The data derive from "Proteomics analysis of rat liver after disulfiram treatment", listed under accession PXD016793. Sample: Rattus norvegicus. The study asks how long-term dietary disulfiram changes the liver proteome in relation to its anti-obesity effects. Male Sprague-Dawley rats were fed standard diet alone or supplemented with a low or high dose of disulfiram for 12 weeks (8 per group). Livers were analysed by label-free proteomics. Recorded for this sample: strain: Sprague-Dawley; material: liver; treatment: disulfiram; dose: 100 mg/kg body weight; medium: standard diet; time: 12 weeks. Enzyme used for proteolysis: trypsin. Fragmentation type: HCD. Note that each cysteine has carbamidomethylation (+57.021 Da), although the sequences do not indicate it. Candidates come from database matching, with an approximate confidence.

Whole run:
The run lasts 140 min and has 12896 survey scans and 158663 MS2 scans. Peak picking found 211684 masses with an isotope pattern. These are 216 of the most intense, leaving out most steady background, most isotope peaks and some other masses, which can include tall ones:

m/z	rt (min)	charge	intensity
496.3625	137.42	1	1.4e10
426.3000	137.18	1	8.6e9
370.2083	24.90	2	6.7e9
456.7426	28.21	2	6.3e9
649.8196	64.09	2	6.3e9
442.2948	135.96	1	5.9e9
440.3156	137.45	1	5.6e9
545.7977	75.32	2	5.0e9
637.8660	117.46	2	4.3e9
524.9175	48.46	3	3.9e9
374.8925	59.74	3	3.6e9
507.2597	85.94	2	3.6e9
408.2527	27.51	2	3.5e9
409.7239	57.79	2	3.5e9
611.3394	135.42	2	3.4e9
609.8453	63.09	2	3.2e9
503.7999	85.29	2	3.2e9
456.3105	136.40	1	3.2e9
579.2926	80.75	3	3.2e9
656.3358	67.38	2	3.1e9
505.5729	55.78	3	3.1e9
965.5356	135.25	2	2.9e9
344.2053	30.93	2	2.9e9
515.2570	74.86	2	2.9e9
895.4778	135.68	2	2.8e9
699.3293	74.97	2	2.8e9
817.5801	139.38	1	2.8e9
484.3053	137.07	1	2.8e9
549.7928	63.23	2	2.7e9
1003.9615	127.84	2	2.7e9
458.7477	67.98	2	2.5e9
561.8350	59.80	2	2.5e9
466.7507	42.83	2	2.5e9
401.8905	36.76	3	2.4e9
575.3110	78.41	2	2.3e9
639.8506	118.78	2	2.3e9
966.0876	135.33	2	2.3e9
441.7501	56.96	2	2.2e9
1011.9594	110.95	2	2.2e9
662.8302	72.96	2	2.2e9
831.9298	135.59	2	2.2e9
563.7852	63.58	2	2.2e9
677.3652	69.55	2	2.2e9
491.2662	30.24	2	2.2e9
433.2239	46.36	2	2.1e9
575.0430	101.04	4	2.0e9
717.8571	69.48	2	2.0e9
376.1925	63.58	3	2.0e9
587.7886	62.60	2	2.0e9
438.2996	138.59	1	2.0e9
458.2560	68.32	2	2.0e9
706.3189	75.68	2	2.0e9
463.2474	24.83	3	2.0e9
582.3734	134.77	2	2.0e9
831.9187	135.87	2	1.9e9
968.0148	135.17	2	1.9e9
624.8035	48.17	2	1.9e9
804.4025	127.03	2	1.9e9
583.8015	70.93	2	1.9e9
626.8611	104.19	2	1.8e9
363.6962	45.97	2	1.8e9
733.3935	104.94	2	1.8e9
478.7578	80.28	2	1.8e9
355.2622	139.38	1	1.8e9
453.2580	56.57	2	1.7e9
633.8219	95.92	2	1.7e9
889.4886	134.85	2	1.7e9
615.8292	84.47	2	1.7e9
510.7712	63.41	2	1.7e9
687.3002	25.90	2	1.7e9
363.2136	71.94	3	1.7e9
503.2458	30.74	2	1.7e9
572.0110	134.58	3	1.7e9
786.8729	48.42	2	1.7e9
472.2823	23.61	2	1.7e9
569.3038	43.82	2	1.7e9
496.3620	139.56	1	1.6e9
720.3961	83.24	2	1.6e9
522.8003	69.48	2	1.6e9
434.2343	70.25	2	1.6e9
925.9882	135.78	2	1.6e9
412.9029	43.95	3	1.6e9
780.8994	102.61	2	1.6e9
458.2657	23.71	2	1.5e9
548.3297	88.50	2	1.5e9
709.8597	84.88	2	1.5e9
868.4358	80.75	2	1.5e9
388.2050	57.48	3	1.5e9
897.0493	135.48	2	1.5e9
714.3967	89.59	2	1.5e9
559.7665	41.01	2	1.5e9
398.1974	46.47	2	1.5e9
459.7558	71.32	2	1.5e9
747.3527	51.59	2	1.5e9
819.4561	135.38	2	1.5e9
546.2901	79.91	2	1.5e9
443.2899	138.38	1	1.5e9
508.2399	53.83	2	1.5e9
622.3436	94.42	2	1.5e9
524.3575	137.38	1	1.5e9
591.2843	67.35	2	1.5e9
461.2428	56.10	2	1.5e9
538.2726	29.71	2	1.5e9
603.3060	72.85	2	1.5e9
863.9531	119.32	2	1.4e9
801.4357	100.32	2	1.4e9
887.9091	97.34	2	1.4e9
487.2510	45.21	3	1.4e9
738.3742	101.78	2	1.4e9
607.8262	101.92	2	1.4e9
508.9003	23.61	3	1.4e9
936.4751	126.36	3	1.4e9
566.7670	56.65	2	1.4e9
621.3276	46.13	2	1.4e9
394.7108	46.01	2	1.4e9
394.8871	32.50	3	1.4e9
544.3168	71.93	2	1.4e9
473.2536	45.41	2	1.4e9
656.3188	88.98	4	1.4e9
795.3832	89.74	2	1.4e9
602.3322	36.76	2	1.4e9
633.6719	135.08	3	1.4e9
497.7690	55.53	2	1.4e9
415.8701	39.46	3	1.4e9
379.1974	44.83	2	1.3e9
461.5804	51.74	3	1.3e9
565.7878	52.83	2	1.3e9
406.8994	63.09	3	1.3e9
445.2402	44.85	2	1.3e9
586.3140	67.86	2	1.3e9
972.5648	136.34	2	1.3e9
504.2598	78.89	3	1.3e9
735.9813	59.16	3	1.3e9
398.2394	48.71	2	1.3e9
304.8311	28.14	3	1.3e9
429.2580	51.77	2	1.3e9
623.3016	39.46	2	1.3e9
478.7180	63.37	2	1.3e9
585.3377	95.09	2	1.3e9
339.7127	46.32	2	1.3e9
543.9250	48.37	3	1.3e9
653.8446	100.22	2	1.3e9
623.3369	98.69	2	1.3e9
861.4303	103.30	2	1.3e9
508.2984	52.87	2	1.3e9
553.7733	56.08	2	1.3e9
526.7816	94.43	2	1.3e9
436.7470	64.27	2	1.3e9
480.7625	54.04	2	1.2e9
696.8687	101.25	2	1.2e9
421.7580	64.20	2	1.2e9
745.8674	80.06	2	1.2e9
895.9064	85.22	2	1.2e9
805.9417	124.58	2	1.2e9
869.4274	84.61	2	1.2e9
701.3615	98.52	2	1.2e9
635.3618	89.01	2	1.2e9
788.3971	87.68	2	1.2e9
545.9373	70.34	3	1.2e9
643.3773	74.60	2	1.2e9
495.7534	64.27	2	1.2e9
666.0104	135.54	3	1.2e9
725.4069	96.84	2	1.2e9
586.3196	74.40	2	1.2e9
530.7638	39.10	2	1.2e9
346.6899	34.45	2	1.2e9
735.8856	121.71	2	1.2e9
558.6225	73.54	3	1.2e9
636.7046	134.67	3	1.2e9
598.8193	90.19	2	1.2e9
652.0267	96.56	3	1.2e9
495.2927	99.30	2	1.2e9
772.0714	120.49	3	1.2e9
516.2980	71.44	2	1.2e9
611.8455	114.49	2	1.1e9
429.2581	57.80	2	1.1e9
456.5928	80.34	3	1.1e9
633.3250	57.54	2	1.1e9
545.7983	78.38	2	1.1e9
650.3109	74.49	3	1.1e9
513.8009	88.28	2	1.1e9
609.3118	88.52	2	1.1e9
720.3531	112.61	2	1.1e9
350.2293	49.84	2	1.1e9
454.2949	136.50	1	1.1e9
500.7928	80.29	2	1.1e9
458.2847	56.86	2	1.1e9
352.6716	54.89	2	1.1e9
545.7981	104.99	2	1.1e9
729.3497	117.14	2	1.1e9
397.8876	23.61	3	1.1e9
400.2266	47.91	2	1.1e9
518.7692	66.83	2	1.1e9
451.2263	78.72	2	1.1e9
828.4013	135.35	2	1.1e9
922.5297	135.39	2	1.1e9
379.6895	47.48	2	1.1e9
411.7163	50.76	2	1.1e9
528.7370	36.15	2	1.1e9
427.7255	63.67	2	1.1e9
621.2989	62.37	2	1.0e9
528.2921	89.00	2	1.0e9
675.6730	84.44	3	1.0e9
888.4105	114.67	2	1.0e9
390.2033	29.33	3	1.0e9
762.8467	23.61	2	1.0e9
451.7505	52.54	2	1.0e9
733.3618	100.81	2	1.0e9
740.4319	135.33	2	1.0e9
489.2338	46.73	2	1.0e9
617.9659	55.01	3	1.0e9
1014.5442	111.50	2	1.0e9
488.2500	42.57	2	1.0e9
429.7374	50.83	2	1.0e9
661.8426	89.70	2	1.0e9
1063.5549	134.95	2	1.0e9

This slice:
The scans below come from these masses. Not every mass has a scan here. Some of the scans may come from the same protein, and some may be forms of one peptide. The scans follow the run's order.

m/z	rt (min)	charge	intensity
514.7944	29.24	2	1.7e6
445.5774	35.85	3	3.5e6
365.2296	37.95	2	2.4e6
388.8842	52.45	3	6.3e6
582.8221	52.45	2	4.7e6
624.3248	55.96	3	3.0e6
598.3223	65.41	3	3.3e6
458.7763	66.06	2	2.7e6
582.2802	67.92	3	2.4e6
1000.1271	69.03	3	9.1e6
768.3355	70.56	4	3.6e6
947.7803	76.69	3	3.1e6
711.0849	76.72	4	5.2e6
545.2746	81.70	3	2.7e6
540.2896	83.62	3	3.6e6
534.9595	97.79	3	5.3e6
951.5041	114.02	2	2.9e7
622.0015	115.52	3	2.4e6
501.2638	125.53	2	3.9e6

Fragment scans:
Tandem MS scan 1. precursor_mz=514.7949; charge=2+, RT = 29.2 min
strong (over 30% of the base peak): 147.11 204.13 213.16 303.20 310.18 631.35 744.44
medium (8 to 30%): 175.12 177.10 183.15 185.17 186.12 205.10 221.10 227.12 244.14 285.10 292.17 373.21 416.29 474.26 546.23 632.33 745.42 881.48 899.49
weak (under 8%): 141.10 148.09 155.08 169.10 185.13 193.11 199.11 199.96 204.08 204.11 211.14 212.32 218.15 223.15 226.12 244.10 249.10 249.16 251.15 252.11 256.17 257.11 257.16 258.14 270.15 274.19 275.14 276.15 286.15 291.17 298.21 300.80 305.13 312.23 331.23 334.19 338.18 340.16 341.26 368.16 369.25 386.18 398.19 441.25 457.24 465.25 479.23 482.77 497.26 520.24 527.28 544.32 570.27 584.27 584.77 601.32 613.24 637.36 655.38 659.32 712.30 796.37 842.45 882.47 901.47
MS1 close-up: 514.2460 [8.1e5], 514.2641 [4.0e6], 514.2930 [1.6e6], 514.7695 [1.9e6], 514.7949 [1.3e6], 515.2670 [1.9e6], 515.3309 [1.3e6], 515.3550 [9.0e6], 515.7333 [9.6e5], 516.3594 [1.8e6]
Top hit: KGPISATPEK as its M+1 isotope (0.99)
From: Treacher Collins Franceschetti syndrome 1, homolog (Predicted), isoform CRA_a (Tcof1_predicted, A6IXE0)
Annotation: 147.11 [y1]; 169.10 [b2-NH3]; 186.12 [b2]; 258.14 [y2-H2O]; 270.15 [internal-ATP]; 276.15 [y2]; 373.21 [y3]; 474.26 [y4]; 527.28 [y5-H2O]; 632.33 [y6]; 637.36 [b7-H2O]; 655.38 [b7]; 745.42 [y7]; 842.45 [y8]; 881.48 [b9]; 882.47 [y9-NH3]; 899.49 [y9]

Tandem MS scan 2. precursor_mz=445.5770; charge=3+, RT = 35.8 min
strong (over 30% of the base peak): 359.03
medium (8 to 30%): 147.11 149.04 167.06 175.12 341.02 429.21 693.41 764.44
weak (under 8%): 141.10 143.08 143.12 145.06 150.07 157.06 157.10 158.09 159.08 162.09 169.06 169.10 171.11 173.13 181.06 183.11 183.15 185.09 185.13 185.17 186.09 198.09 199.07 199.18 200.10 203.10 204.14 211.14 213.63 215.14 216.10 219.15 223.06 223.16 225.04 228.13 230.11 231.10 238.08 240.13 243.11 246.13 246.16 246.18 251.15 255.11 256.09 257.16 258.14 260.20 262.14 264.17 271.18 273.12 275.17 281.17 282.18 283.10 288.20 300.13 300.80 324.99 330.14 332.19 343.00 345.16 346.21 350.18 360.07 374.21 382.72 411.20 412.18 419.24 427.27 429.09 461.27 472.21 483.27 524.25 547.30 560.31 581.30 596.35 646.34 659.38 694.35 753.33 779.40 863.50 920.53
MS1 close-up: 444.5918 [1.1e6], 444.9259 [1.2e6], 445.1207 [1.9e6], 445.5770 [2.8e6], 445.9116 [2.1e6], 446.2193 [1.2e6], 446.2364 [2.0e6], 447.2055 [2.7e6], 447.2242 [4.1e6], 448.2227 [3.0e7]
Top hit: AASGQGVAPLHAQK (0.99)
From: Treacher Collins Franceschetti syndrome 1, homolog (Predicted), isoform CRA_a (Tcof1_predicted, A6IXE0)
Annotation: 143.08 [b2]; 147.11 [y1]; 230.11 [b3]; 257.16 [y2-H2O]; 258.14 [y2-NH3]; 275.17 [y2]; 346.21 [y3]; 374.21 [y7-NH3²⁺]; 382.72 [y7²⁺]; 472.21 [b6]; 483.27 [y4]; 596.35 [y5]; 693.41 [y6]; 764.44 [y7]; 863.50 [y8]; 920.53 [y9]

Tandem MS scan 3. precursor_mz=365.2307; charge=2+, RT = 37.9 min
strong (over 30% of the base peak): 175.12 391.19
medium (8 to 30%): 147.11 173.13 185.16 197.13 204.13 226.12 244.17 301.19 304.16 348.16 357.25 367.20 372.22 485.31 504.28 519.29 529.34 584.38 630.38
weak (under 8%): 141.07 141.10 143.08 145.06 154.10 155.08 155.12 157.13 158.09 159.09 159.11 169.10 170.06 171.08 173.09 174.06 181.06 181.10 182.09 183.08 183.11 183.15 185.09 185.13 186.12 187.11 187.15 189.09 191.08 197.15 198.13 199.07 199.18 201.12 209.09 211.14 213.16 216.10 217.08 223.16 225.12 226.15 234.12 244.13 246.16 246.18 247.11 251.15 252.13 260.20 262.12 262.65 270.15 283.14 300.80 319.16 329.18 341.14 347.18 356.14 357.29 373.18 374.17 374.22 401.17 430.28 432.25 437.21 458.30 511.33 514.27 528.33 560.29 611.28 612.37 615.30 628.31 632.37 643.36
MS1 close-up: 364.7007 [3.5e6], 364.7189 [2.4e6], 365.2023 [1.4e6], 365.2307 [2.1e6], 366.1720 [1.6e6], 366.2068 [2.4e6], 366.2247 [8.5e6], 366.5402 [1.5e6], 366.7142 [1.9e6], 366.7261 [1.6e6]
Top hit: VTATPLK (0.99)
From: Pre-rRNA-processing protein TSR2 homolog (Tsr2, A0A8I5ZLR7)
Annotation: 147.11 [y1]; 173.13 [a2]; 183.11 [b2-H2O]; 201.12 [b2]; 244.17 [a3]; 260.20 [y2]; 357.25 [y3]; 458.30 [y4]; 511.33 [y5-H2O]; 529.34 [y5]; 612.37 [y6-H2O]; 630.38 [y6]

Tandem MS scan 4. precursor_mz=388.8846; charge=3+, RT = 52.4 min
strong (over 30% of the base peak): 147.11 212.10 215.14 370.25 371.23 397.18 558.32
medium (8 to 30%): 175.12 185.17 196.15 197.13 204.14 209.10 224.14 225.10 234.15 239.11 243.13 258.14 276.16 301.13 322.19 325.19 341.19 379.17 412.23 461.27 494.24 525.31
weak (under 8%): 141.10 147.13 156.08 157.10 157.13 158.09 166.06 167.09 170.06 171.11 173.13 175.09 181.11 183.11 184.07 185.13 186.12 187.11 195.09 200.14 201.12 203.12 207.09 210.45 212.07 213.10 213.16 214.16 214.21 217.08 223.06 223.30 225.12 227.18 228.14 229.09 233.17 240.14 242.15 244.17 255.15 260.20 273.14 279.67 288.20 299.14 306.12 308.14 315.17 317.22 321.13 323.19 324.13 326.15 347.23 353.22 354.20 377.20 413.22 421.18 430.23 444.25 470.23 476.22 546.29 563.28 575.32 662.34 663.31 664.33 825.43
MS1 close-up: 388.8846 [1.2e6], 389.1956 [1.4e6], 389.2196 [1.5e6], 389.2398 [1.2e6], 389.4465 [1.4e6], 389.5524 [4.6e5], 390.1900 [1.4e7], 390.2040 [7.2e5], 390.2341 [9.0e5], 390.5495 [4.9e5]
Top hit: THSAPLPNISK (0.99)
From: Cordon-bleu WH2 repeat protein-like 1 (Cobll1, A0ABK0LX00)
Annotation: 147.11 [y1]; 234.15 [y2]; 239.11 [b2]; 279.67 [y5²⁺]; 308.14 [b3-H2O]; 315.17 [internal-NIS]; 325.19 [internal-LPN]; 326.15 [b3]; 347.23 [y3]; 379.17 [b4-H2O]; 397.18 [b4]; 444.25 [y4-NH3]; 461.27 [y4]; 476.22 [b5-H2O]; 494.24 [b5]; 558.32 [y5]

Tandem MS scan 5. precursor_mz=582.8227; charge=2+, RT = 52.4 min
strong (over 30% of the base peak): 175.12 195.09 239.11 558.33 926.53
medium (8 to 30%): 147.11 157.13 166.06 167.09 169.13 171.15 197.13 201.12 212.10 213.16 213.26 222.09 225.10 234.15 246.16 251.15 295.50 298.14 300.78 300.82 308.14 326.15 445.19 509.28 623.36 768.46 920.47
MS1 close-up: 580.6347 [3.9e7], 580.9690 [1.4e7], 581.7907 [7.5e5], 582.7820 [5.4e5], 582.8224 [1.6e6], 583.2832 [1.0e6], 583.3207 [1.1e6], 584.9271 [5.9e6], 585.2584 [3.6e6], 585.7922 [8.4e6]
The same neutral mass as scan 4, at another charge and at about the same time. Shared peaks include that scan's b2, b3, y1, y2 and y5.
Top hit: THSAPLPNISK (0.99)
From: Cordon-bleu WH2 repeat protein-like 1 (Cobll1, A0ABK0LX00)
Annotation: 147.11 [y1]; 201.12 [internal-IS]; 212.10 [internal-PN]; 225.10 [internal-HS]; 234.15 [y2]; 239.11 [b2]; 308.14 [b3-H2O]; 326.15 [b3]; 558.33 [y5]; 768.46 [y7]; 926.53 [y9]

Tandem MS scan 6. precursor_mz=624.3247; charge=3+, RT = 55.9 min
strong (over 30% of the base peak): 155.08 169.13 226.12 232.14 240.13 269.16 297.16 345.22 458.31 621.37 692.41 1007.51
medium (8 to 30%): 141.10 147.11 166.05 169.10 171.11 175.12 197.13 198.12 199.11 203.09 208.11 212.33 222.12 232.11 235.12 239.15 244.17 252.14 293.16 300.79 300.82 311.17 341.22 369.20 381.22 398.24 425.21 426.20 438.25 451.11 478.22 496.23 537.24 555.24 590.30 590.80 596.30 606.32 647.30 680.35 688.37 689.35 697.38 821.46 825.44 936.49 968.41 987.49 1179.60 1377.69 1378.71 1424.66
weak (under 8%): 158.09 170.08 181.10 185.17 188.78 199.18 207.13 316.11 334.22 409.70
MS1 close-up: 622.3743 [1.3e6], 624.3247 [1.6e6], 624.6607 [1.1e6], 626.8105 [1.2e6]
Top hit: GPAAPVPTPEQHQAVNTR as its M+1 isotope (0.90)
From: Treacher Collins Franceschetti syndrome 1, homolog (Predicted), isoform CRA_a (Tcof1_predicted, A6IXE0)
Annotation: 155.08 [b2]; 158.09 [y1-NH3]; 175.12 [y1]; 198.12 [a3]; 208.11 [b3-H2O]; 226.12 [b3]; 240.13 [internal-PAA]; 269.16 [a4]; 297.16 [b4]; 590.30 [y10²⁺]; 647.30 [b13-NH3²⁺]; 680.35 [y12-H2O²⁺]; 688.37 [y6]; 689.35 [y12²⁺]; 825.44 [y7]; 1179.60 [y10]; 1377.69 [y12]

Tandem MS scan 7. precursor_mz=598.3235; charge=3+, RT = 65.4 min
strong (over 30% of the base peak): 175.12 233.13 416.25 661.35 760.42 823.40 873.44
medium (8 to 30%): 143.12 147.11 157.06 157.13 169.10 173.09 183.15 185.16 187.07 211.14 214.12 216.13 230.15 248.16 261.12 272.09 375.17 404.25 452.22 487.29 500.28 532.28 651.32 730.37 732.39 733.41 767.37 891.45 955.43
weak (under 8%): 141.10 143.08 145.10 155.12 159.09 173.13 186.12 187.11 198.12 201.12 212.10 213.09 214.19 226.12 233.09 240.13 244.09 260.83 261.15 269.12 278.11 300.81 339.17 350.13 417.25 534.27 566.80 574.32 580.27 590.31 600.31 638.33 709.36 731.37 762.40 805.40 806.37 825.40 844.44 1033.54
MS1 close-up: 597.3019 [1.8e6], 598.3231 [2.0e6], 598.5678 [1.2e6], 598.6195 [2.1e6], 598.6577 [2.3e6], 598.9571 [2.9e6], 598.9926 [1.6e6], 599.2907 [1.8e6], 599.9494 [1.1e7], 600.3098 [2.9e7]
Top hit: ATPRPDANPLVSSAPATK (0.99)
From: Treacher Collins Franceschetti syndrome 1, homolog (Predicted), isoform CRA_a (Tcof1_predicted, A6IXE0)
Annotation: 141.10 [internal-AP-CO]; 145.10 [a2]; 147.11 [y1]; 169.10 [internal-AP]; 173.09 [b2]; 183.15 [internal-PL-CO]; 187.07 [internal-DA]; 187.11 [internal-VS]; 211.14 [internal-PL]; 212.10 [internal-NP]; 213.09 [internal-PD]; 230.15 [y2-H2O]; 240.13 [internal-APA]; 248.16 [y2]; 416.25 [y4]; 452.22 [b9-NH3²⁺]; 487.29 [y5]; 566.80 [b11²⁺]; 574.32 [y6]; 638.33 [b6]; 651.32 [internal-PRPDAN]; 661.35 [y7]; 709.36 [b7]; 760.42 [y8]; 762.40 [y15²⁺]; 805.40 [b8-H2O]; 806.37 [b8-NH3]; 823.40 [b8]; 1033.54 [b10]

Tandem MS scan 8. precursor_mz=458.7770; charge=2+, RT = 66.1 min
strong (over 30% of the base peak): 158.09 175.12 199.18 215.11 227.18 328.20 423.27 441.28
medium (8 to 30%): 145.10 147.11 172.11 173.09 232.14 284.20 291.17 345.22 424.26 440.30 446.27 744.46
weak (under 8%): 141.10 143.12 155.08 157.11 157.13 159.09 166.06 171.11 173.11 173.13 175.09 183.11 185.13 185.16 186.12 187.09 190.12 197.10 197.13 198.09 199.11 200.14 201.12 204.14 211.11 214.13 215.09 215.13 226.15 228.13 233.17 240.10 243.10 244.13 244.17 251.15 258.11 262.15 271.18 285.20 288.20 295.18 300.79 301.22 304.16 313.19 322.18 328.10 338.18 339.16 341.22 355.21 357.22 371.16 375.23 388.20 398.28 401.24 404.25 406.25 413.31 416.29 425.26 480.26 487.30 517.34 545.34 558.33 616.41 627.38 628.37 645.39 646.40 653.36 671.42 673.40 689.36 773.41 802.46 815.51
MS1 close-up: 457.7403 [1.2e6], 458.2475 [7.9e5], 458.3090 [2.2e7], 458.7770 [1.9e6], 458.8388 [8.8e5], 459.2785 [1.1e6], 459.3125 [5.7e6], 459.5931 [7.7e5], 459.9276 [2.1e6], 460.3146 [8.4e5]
Top hit: TAVQLLSGK (0.90)
From: Treacher Collins Franceschetti syndrome 1, homolog (Predicted), isoform CRA_a (Tcof1_predicted, A6IXE0)
Annotation: 145.10 [a2]; 147.11 [y1]; 155.08 [b2-H2O]; 173.09 [b2]; 186.12 [y2-H2O]; 204.14 [y2]; 244.17 [a3]; 291.17 [y3]; 404.25 [y4]; 517.34 [y5]; 627.38 [y6-H2O]; 628.37 [y6-NH3]; 645.39 [y6]; 744.46 [y7]

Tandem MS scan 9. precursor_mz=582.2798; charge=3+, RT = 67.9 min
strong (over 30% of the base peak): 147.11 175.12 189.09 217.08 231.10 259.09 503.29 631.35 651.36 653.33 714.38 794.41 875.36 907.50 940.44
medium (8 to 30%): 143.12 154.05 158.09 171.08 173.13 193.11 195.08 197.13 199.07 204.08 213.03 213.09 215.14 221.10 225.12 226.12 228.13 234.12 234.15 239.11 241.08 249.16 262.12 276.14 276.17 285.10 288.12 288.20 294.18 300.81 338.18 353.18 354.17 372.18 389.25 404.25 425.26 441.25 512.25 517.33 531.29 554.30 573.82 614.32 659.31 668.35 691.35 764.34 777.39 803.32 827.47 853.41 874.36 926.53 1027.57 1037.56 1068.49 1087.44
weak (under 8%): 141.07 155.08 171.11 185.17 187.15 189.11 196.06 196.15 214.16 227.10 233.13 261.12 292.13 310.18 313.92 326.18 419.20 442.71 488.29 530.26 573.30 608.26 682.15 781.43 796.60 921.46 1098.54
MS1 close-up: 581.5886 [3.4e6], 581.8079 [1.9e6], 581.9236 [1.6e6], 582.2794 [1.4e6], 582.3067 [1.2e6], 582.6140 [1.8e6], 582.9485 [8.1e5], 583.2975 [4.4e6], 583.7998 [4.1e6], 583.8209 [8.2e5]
Top hit: QSSLNFQSSDPEHIR (0.99)
From: Cordon-bleu WH2 repeat protein-like 1 (Cobll1, A0ABK0LX00)
Annotation: 158.09 [y1-NH3]; 175.12 [y1]; 199.07 [b2-NH3]; 288.20 [y2]; 326.18 [y5²⁺]; 425.26 [y3]; 512.25 [b5-H2O]; 530.26 [b5]; 554.30 [y4]; 651.36 [y5]; 659.31 [b6-H2O]; 853.41 [y7]; 940.44 [y8]; 1068.49 [y9]

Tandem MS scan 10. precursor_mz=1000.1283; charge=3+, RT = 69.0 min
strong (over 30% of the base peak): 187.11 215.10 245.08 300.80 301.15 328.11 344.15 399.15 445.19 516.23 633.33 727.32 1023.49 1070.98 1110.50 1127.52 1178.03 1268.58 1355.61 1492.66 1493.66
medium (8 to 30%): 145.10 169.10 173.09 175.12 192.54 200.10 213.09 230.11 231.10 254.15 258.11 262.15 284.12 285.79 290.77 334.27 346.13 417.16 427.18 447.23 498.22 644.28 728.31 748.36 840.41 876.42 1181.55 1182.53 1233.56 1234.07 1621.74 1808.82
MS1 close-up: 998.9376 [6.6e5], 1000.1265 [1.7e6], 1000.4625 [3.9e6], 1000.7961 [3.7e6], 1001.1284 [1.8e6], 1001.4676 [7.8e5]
Top hit: VDETAQTLGSSTSTQHSSASFQDSVNASR (0.99)
From: Cordon-bleu WH2 repeat protein-like 1 (Cobll1, A0ABK0LX00)
Annotation: 145.10 [internal-TA-CO]; 173.09 [internal-TA]; 175.12 [y1]; 187.11 [a2]; 200.10 [internal-AQ]; 213.09 [internal-ET-H2O]; 215.10 [b2]; 230.11 [internal-QT]; 231.10 [internal-ET]; 245.08 [internal-DE]; 262.15 [y2]; 301.15 [internal-TAQ]; 328.11 [internal-DET-H2O]; 344.15 [b3]; 346.13 [internal-DET]; 417.16 [internal-DETA]; 427.18 [b4-H2O]; 445.19 [b4]; 447.23 [y4]; 498.22 [b5-H2O]; 516.23 [b5]; 633.33 [y6]; 644.28 [b6]; 727.32 [b7-H2O]; 728.31 [b7-NH3]; 748.36 [y7]; 840.41 [b8-H2O]; 876.42 [y8]; 1023.49 [y9]; 1070.98 [y21²⁺]; 1110.50 [y10]; 1127.52 [y22²⁺]; 1178.03 [y23²⁺]; 1181.55 [y11]; 1233.56 [y24-NH3²⁺]; 1268.58 [y12]; 1355.61 [y13]; 1492.66 [y14]; 1493.66 [y14 iso1]; 1808.82 [y17]

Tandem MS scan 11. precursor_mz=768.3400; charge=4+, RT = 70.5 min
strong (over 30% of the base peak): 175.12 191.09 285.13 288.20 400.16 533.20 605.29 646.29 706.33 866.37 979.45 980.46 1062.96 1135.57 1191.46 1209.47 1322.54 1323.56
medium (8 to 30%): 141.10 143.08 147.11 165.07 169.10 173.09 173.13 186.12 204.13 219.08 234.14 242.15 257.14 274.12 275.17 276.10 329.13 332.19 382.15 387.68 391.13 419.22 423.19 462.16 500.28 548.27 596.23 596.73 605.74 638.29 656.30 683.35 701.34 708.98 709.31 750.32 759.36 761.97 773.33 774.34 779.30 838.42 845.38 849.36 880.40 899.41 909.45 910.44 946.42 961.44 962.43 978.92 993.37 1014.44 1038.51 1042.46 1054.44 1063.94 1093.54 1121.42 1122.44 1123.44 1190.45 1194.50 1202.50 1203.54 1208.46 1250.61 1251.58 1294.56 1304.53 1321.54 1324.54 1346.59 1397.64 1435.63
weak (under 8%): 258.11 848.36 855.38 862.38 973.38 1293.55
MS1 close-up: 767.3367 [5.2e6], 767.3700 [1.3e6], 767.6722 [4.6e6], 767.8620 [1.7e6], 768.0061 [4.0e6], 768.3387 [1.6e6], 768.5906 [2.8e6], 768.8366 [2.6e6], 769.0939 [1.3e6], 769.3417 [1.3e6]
Top hit: M(+15.99)QDAAIQATPACSTFDGNHEAHNSPDLR (0.99)
From: Cordon-bleu WH2 repeat protein-like 1 (Cobll1, A0ABK0LX00)
Annotation: 175.12 [y1]; 258.11 [internal-DAA]; 276.10 [b2]; 288.20 [y2]; 329.13 [internal-PAC]; 391.13 [b3]; 462.16 [b4]; 500.28 [y4]; 533.20 [b5]; 646.29 [b6]; 683.35 [y6-H2O]; 708.98 [y19³⁺]; 709.31 [y19³⁺ iso1]; 774.34 [b7]; 838.42 [y7]; 845.38 [b8]; 855.38 [y15²⁺]; 909.45 [y8]; 946.42 [b9]; 978.92 [y17²⁺]; 1014.44 [y18²⁺]; 1038.51 [y9]; 1054.44 [y19-NH3²⁺]; 1062.96 [y19²⁺]; 1346.59 [y12]

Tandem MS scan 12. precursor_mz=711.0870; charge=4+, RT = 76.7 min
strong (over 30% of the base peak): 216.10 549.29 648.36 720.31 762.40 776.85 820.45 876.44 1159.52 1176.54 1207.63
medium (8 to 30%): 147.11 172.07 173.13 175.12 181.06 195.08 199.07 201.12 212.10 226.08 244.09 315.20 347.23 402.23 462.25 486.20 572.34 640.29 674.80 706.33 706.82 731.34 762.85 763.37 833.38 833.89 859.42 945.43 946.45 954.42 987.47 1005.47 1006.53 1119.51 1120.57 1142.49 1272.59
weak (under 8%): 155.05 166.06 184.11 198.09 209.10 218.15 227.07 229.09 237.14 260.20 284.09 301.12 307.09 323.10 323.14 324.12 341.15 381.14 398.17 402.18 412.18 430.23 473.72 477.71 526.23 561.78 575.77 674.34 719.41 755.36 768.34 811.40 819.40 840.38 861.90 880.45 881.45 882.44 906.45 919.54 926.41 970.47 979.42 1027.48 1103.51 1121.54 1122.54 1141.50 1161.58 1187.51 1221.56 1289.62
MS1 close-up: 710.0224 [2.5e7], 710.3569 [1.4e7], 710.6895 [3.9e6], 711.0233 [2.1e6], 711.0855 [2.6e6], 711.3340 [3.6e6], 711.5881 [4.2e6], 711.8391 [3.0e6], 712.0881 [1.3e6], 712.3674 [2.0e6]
Top hit: NPEGQGPHHPVECLIGNENNVSDSIK (0.99)
From: Cordon-bleu WH2 repeat protein-like 1 (Cobll1, A0ABK0LX00)
Annotation: 147.11 [y1]; 172.07 [internal-GN]; 173.13 [internal-SI-CO]; 184.11 [a2]; 195.08 [b2-NH3]; 201.12 [internal-SI]; 212.10 [b2]; 226.08 [internal-NE-H2O]; 229.09 [internal-NN]; 244.09 [internal-NE]; 260.20 [y2]; 301.12 [internal-GNE]; 323.14 [b3-H2O]; 324.12 [b3-NH3]; 341.15 [b3]; 347.23 [y3]; 381.14 [b4-NH3]; 398.17 [b4]; 412.18 [internal-PEGQ]; 462.25 [y4]; 477.71 [b9²⁺]; 486.20 [internal-PVEC]; 526.23 [b5]; 549.29 [y5]; 575.77 [b11²⁺]; 640.29 [b12²⁺]; 648.36 [y6]; 706.82 [parent-NH3⁴⁺]; 720.31 [b13²⁺]; 762.40 [y7]; 768.34 [b14-NH3²⁺]; 776.85 [b14²⁺]; 833.38 [b15²⁺]; 833.89 [b15²⁺ iso1]; 859.42 [y8-NH3]; 861.90 [b16²⁺]; 876.44 [y8]; 954.42 [b9]; 987.47 [y9-H2O]; 1005.47 [y9]; 1119.51 [y10]; 1121.54 [y20-NH3²⁺]; 1159.52 [y11-NH3]; 1176.54 [y11]; 1272.59 [y12-NH3]; 1289.62 [y12]
Likely also present: SQSNSVTFGISPAK [z=2] - 216.10 [b2]; 218.15 [y2]; 315.20 [y3]; 402.23 [y4]; 572.34 [y6]; 719.41 [y7]; 820.45 [y8]; 1207.63 [y12]

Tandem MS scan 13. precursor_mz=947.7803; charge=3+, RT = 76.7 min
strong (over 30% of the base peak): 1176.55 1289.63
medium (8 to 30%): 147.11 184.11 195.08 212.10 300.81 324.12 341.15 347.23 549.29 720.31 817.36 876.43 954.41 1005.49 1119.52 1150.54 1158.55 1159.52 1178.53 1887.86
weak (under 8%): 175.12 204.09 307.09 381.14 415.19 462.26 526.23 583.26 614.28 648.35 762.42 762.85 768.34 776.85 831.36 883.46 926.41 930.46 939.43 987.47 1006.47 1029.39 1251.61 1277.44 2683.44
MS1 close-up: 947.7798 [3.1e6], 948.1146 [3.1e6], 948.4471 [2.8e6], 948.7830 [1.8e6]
Same neutral mass as scan 12, in a different charge state and at about the same time. Shared peaks include scan 12's y4, y5, y6, y8, y9, y10, y11 and y12.
Top hit: NPEGQGPHHPVECLIGNENNVSDSIK (0.99)
From: Cordon-bleu WH2 repeat protein-like 1 (Cobll1, A0ABK0LX00)
Annotation: 147.11 [y1]; 184.11 [a2]; 195.08 [b2-NH3]; 212.10 [b2]; 324.12 [b3-NH3]; 341.15 [b3]; 347.23 [y3]; 381.14 [b4-NH3]; 415.19 [internal-NNVS]; 462.26 [y4]; 526.23 [b5]; 549.29 [y5]; 648.35 [y6]; 720.31 [b13²⁺]; 768.34 [b14-NH3²⁺]; 776.85 [b14²⁺]; 817.36 [b8]; 876.43 [y8]; 954.41 [b9]; 987.47 [y9-H2O]; 1005.49 [y9]; 1119.52 [y10]; 1150.54 [b11]; 1158.55 [y21²⁺]; 1159.52 [y11-NH3]; 1176.55 [y11]; 1289.63 [y12]

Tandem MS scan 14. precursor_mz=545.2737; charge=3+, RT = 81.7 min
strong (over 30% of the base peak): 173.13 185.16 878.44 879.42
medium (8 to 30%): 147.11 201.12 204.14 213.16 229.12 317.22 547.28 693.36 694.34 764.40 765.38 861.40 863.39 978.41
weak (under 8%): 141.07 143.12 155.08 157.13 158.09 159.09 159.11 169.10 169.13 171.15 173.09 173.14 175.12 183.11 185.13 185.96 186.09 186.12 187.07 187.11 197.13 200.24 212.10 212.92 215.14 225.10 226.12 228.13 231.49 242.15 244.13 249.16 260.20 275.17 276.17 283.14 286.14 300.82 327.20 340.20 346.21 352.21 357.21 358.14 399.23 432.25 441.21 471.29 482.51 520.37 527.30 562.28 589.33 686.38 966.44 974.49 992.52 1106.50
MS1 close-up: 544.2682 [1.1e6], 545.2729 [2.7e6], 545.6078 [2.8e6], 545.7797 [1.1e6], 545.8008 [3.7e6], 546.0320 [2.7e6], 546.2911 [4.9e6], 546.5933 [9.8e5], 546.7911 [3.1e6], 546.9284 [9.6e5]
Top hit: SLEVVKDWDSEAAGK (0.99)
From: Cordon-bleu WH2 repeat protein-like 1 (Cobll1, A0ABK0LX00)
Annotation: 147.11 [y1]; 159.09 [imm W]; 173.13 [a2]; 183.11 [b2-H2O]; 186.12 [y2-H2O]; 187.11 [y2-NH3]; 201.12 [b2]; 204.14 [y2]; 275.17 [y3]; 346.21 [y4]; 562.28 [y6]; 765.38 [y14-NH3²⁺]; 863.39 [y8]; 978.41 [y9]; 1106.50 [y10]

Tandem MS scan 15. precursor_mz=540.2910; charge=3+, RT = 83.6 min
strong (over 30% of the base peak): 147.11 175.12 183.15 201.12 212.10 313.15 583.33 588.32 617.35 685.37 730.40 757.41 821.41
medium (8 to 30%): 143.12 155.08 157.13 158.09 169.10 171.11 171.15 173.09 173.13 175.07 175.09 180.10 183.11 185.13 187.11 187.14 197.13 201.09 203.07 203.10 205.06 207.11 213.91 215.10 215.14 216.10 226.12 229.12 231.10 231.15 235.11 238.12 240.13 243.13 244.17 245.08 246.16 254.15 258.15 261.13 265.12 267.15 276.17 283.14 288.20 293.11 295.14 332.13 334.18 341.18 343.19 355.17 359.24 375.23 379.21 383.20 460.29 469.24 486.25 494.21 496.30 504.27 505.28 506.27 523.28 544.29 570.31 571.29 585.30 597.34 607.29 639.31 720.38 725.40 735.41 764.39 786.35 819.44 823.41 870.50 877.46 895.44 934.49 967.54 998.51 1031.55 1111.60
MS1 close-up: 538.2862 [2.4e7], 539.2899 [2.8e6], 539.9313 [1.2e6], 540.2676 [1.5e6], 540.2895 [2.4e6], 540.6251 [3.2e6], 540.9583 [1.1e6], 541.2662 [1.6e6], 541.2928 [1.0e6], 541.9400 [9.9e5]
Top hit: FKPNTPIGM(+15.99)LEVEK (0.99)
From: Cordon-bleu WH2 repeat protein-like 1 (Cobll1, A0ABK0LX00)
Annotation: 147.11 [y1]; 258.15 [y2-H2O]; 276.17 [b2]; 313.15 [internal-PNT]; 334.18 [b6-H2O²⁺]; 343.19 [b6²⁺]; 375.23 [y3]; 486.25 [y4-H2O]; 504.27 [y4]; 570.31 [b5-H2O]; 571.29 [b5-NH3]; 588.32 [b5]; 617.35 [y5]; 685.37 [b6]; 757.41 [y7-CH4SO]; 764.39 [y6]; 821.41 [y7]; 870.50 [y8-CH4SO]; 934.49 [y8]; 1031.55 [y9]

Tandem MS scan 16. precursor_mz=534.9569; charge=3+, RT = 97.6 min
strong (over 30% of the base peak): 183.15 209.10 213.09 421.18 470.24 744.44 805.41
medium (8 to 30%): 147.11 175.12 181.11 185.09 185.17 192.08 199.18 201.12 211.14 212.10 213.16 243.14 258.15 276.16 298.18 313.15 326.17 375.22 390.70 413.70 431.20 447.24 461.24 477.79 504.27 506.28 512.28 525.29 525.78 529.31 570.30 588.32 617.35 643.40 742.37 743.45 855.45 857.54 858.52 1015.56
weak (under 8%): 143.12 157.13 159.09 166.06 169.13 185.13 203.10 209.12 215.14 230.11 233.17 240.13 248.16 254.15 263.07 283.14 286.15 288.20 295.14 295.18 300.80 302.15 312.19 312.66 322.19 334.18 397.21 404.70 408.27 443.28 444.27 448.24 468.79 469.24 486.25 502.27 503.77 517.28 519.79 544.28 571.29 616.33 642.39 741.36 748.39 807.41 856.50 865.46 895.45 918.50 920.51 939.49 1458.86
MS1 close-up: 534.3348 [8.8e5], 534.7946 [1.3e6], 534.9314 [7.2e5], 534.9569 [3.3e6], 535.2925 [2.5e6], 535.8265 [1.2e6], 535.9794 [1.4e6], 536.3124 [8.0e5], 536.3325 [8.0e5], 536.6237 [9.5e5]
Against scan 15, this peptide measures about 16.00 Da lighter. Shared peaks include scan 15's b5, y1, y3, y4 and y5. Shifted by that mass: scan 15's y6 to 748.39, y7 to 805.41, y8 to 918.50, y9 to 1015.56.
Top hit: FKPNTPIGMLEVEK (0.99)
From: Cordon-bleu WH2 repeat protein-like 1 (Cobll1, A0ABK0LX00)
Annotation: 147.11 [y1]; 258.15 [y2-H2O]; 276.16 [y2]; 286.15 [b5-NH3²⁺]; 295.14 [internal-PNT-H2O]; 302.15 [internal-IGM]; 312.19 [internal-TPI]; 313.15 [internal-PNT]; 334.18 [b6-H2O²⁺]; 375.22 [y3]; 431.20 [internal-GMLE]; 470.24 [b4-NH3]; 486.25 [y4-H2O]; 504.27 [y4]; 570.30 [b5-H2O]; 571.29 [b5-NH3]; 588.32 [b5]; 617.35 [y5]; 748.39 [y6]; 805.41 [y7]; 918.50 [y8]; 1015.56 [y9]

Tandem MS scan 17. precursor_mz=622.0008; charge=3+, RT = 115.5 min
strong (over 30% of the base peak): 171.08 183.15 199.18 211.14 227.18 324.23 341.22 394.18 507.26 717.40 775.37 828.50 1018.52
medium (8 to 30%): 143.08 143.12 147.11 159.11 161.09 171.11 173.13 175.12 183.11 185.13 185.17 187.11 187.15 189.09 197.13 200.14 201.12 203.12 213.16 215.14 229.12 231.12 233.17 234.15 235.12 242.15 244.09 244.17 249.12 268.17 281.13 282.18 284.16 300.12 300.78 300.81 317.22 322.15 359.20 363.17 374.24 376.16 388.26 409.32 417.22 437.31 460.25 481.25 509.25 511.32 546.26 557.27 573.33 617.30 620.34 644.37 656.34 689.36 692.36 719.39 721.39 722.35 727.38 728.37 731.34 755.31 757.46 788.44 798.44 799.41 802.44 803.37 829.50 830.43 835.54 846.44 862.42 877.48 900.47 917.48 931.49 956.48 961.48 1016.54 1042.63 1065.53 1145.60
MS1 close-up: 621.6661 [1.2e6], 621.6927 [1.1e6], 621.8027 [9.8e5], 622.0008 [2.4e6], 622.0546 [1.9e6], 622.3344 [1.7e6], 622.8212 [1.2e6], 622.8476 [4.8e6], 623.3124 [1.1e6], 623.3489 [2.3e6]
Top hit: VSPHSPLQDLAPIICSK as its M+2 isotope (0.99)
From: Cordon-bleu WH2 repeat protein-like 1 (Cobll1, A0ABK0LX00)
Annotation: 147.11 [y1]; 159.11 [a2]; 187.11 [b2]; 234.15 [y2]; 282.18 [internal-LAP]; 284.16 [b3]; 322.15 [internal-SPH]; 324.23 [internal-PII]; 359.20 [y6²⁺]; 376.16 [y3-H2O]; 394.18 [y3]; 481.25 [b9²⁺]; 507.26 [y4]; 717.40 [y6]; 721.39 [y13²⁺]; 788.44 [y7]; 931.49 [parent²⁺]; 961.48 [b9]; 1016.54 [y9]; 1145.60 [b11]

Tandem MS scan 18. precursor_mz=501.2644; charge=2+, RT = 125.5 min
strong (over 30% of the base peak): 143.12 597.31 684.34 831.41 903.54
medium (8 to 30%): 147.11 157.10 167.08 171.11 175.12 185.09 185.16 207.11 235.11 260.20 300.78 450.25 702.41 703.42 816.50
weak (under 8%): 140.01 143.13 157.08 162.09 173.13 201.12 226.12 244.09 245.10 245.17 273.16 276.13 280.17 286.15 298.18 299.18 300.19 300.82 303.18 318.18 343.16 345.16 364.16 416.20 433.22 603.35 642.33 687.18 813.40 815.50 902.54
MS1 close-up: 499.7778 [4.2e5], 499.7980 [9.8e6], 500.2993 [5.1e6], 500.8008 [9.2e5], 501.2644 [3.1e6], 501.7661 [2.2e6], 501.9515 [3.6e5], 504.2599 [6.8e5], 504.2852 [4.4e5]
Top hit: GIFSFFQR (0.99)
From: Cordon-bleu WH2 repeat protein-like 1 (Cobll1, A0ABK0LX00)
Annotation: 143.12 [a2]; 171.11 [b2]; 175.12 [y1]; 207.11 [internal-FS-CO]; 235.11 [internal-FS]; 276.13 [internal-FQ]; 286.15 [y2-NH3]; 303.18 [y2]; 318.18 [b3]; 450.25 [y3]; 597.31 [y4]; 684.34 [y5]; 813.40 [y6-H2O]; 831.41 [y6]

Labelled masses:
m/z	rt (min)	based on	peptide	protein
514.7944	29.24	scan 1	KGPISATPEK as its M+1 isotope	Treacher Collins Franceschetti syndrome 1, homolog (Predicted), isoform CRA_a (A6IXE0)
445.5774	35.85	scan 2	AASGQGVAPLHAQK	Treacher Collins Franceschetti syndrome 1, homolog (Predicted), isoform CRA_a (A6IXE0)
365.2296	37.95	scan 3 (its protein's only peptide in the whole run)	VTATPLK	Tsr2 (rests on one peptide)
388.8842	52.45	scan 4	THSAPLPNISK	Cobll1
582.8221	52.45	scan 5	THSAPLPNISK	Cobll1
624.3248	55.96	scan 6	GPAAPVPTPEQHQAVNTR as its M+1 isotope	Treacher Collins Franceschetti syndrome 1, homolog (Predicted), isoform CRA_a (A6IXE0)
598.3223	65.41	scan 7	ATPRPDANPLVSSAPATK	Treacher Collins Franceschetti syndrome 1, homolog (Predicted), isoform CRA_a (A6IXE0)
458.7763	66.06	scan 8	TAVQLLSGK	Treacher Collins Franceschetti syndrome 1, homolog (Predicted), isoform CRA_a (A6IXE0)
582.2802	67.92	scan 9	QSSLNFQSSDPEHIR	Cobll1
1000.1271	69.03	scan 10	VDETAQTLGSSTSTQHSSASFQDSVNASR	Cobll1
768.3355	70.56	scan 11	M(+15.99)QDAAIQATPACSTFDGNHEAHNSPDLR	Cobll1
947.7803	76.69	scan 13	NPEGQGPHHPVECLIGNENNVSDSIK	Cobll1
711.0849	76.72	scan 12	NPEGQGPHHPVECLIGNENNVSDSIK	Cobll1
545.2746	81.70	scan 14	SLEVVKDWDSEAAGK	Cobll1
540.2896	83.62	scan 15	FKPNTPIGM(+15.99)LEVEK	Cobll1
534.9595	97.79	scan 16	FKPNTPIGMLEVEK	Cobll1
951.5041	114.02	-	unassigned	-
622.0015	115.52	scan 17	VSPHSPLQDLAPIICSK as its M+2 isotope	Cobll1
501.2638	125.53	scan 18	GIFSFFQR	Cobll1

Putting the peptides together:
- Scans 1, 2, 6, 7 and 8: 5 peptides of Treacher Collins Franceschetti syndrome 1, homolog (Predicted), isoform CRA_a (Tcof1_predicted, A6IXE0). These scans cover residues 144-152, 301-310, 626-639, 891-908 and 1101-1118 of its 1395 residues.
- Scans 4, 5, 9, 10, 11, 12, 13, 14, 15, 16, 17 and 18: 9 peptides of Cordon-bleu WH2 repeat protein-like 1 (Cobll1, A0ABK0LX00). These scans cover residues 172-185, 223-239, 312-319, 553-578, 671-727, 812-826, 993-1003 and 1250-1264 of its 1310 residues.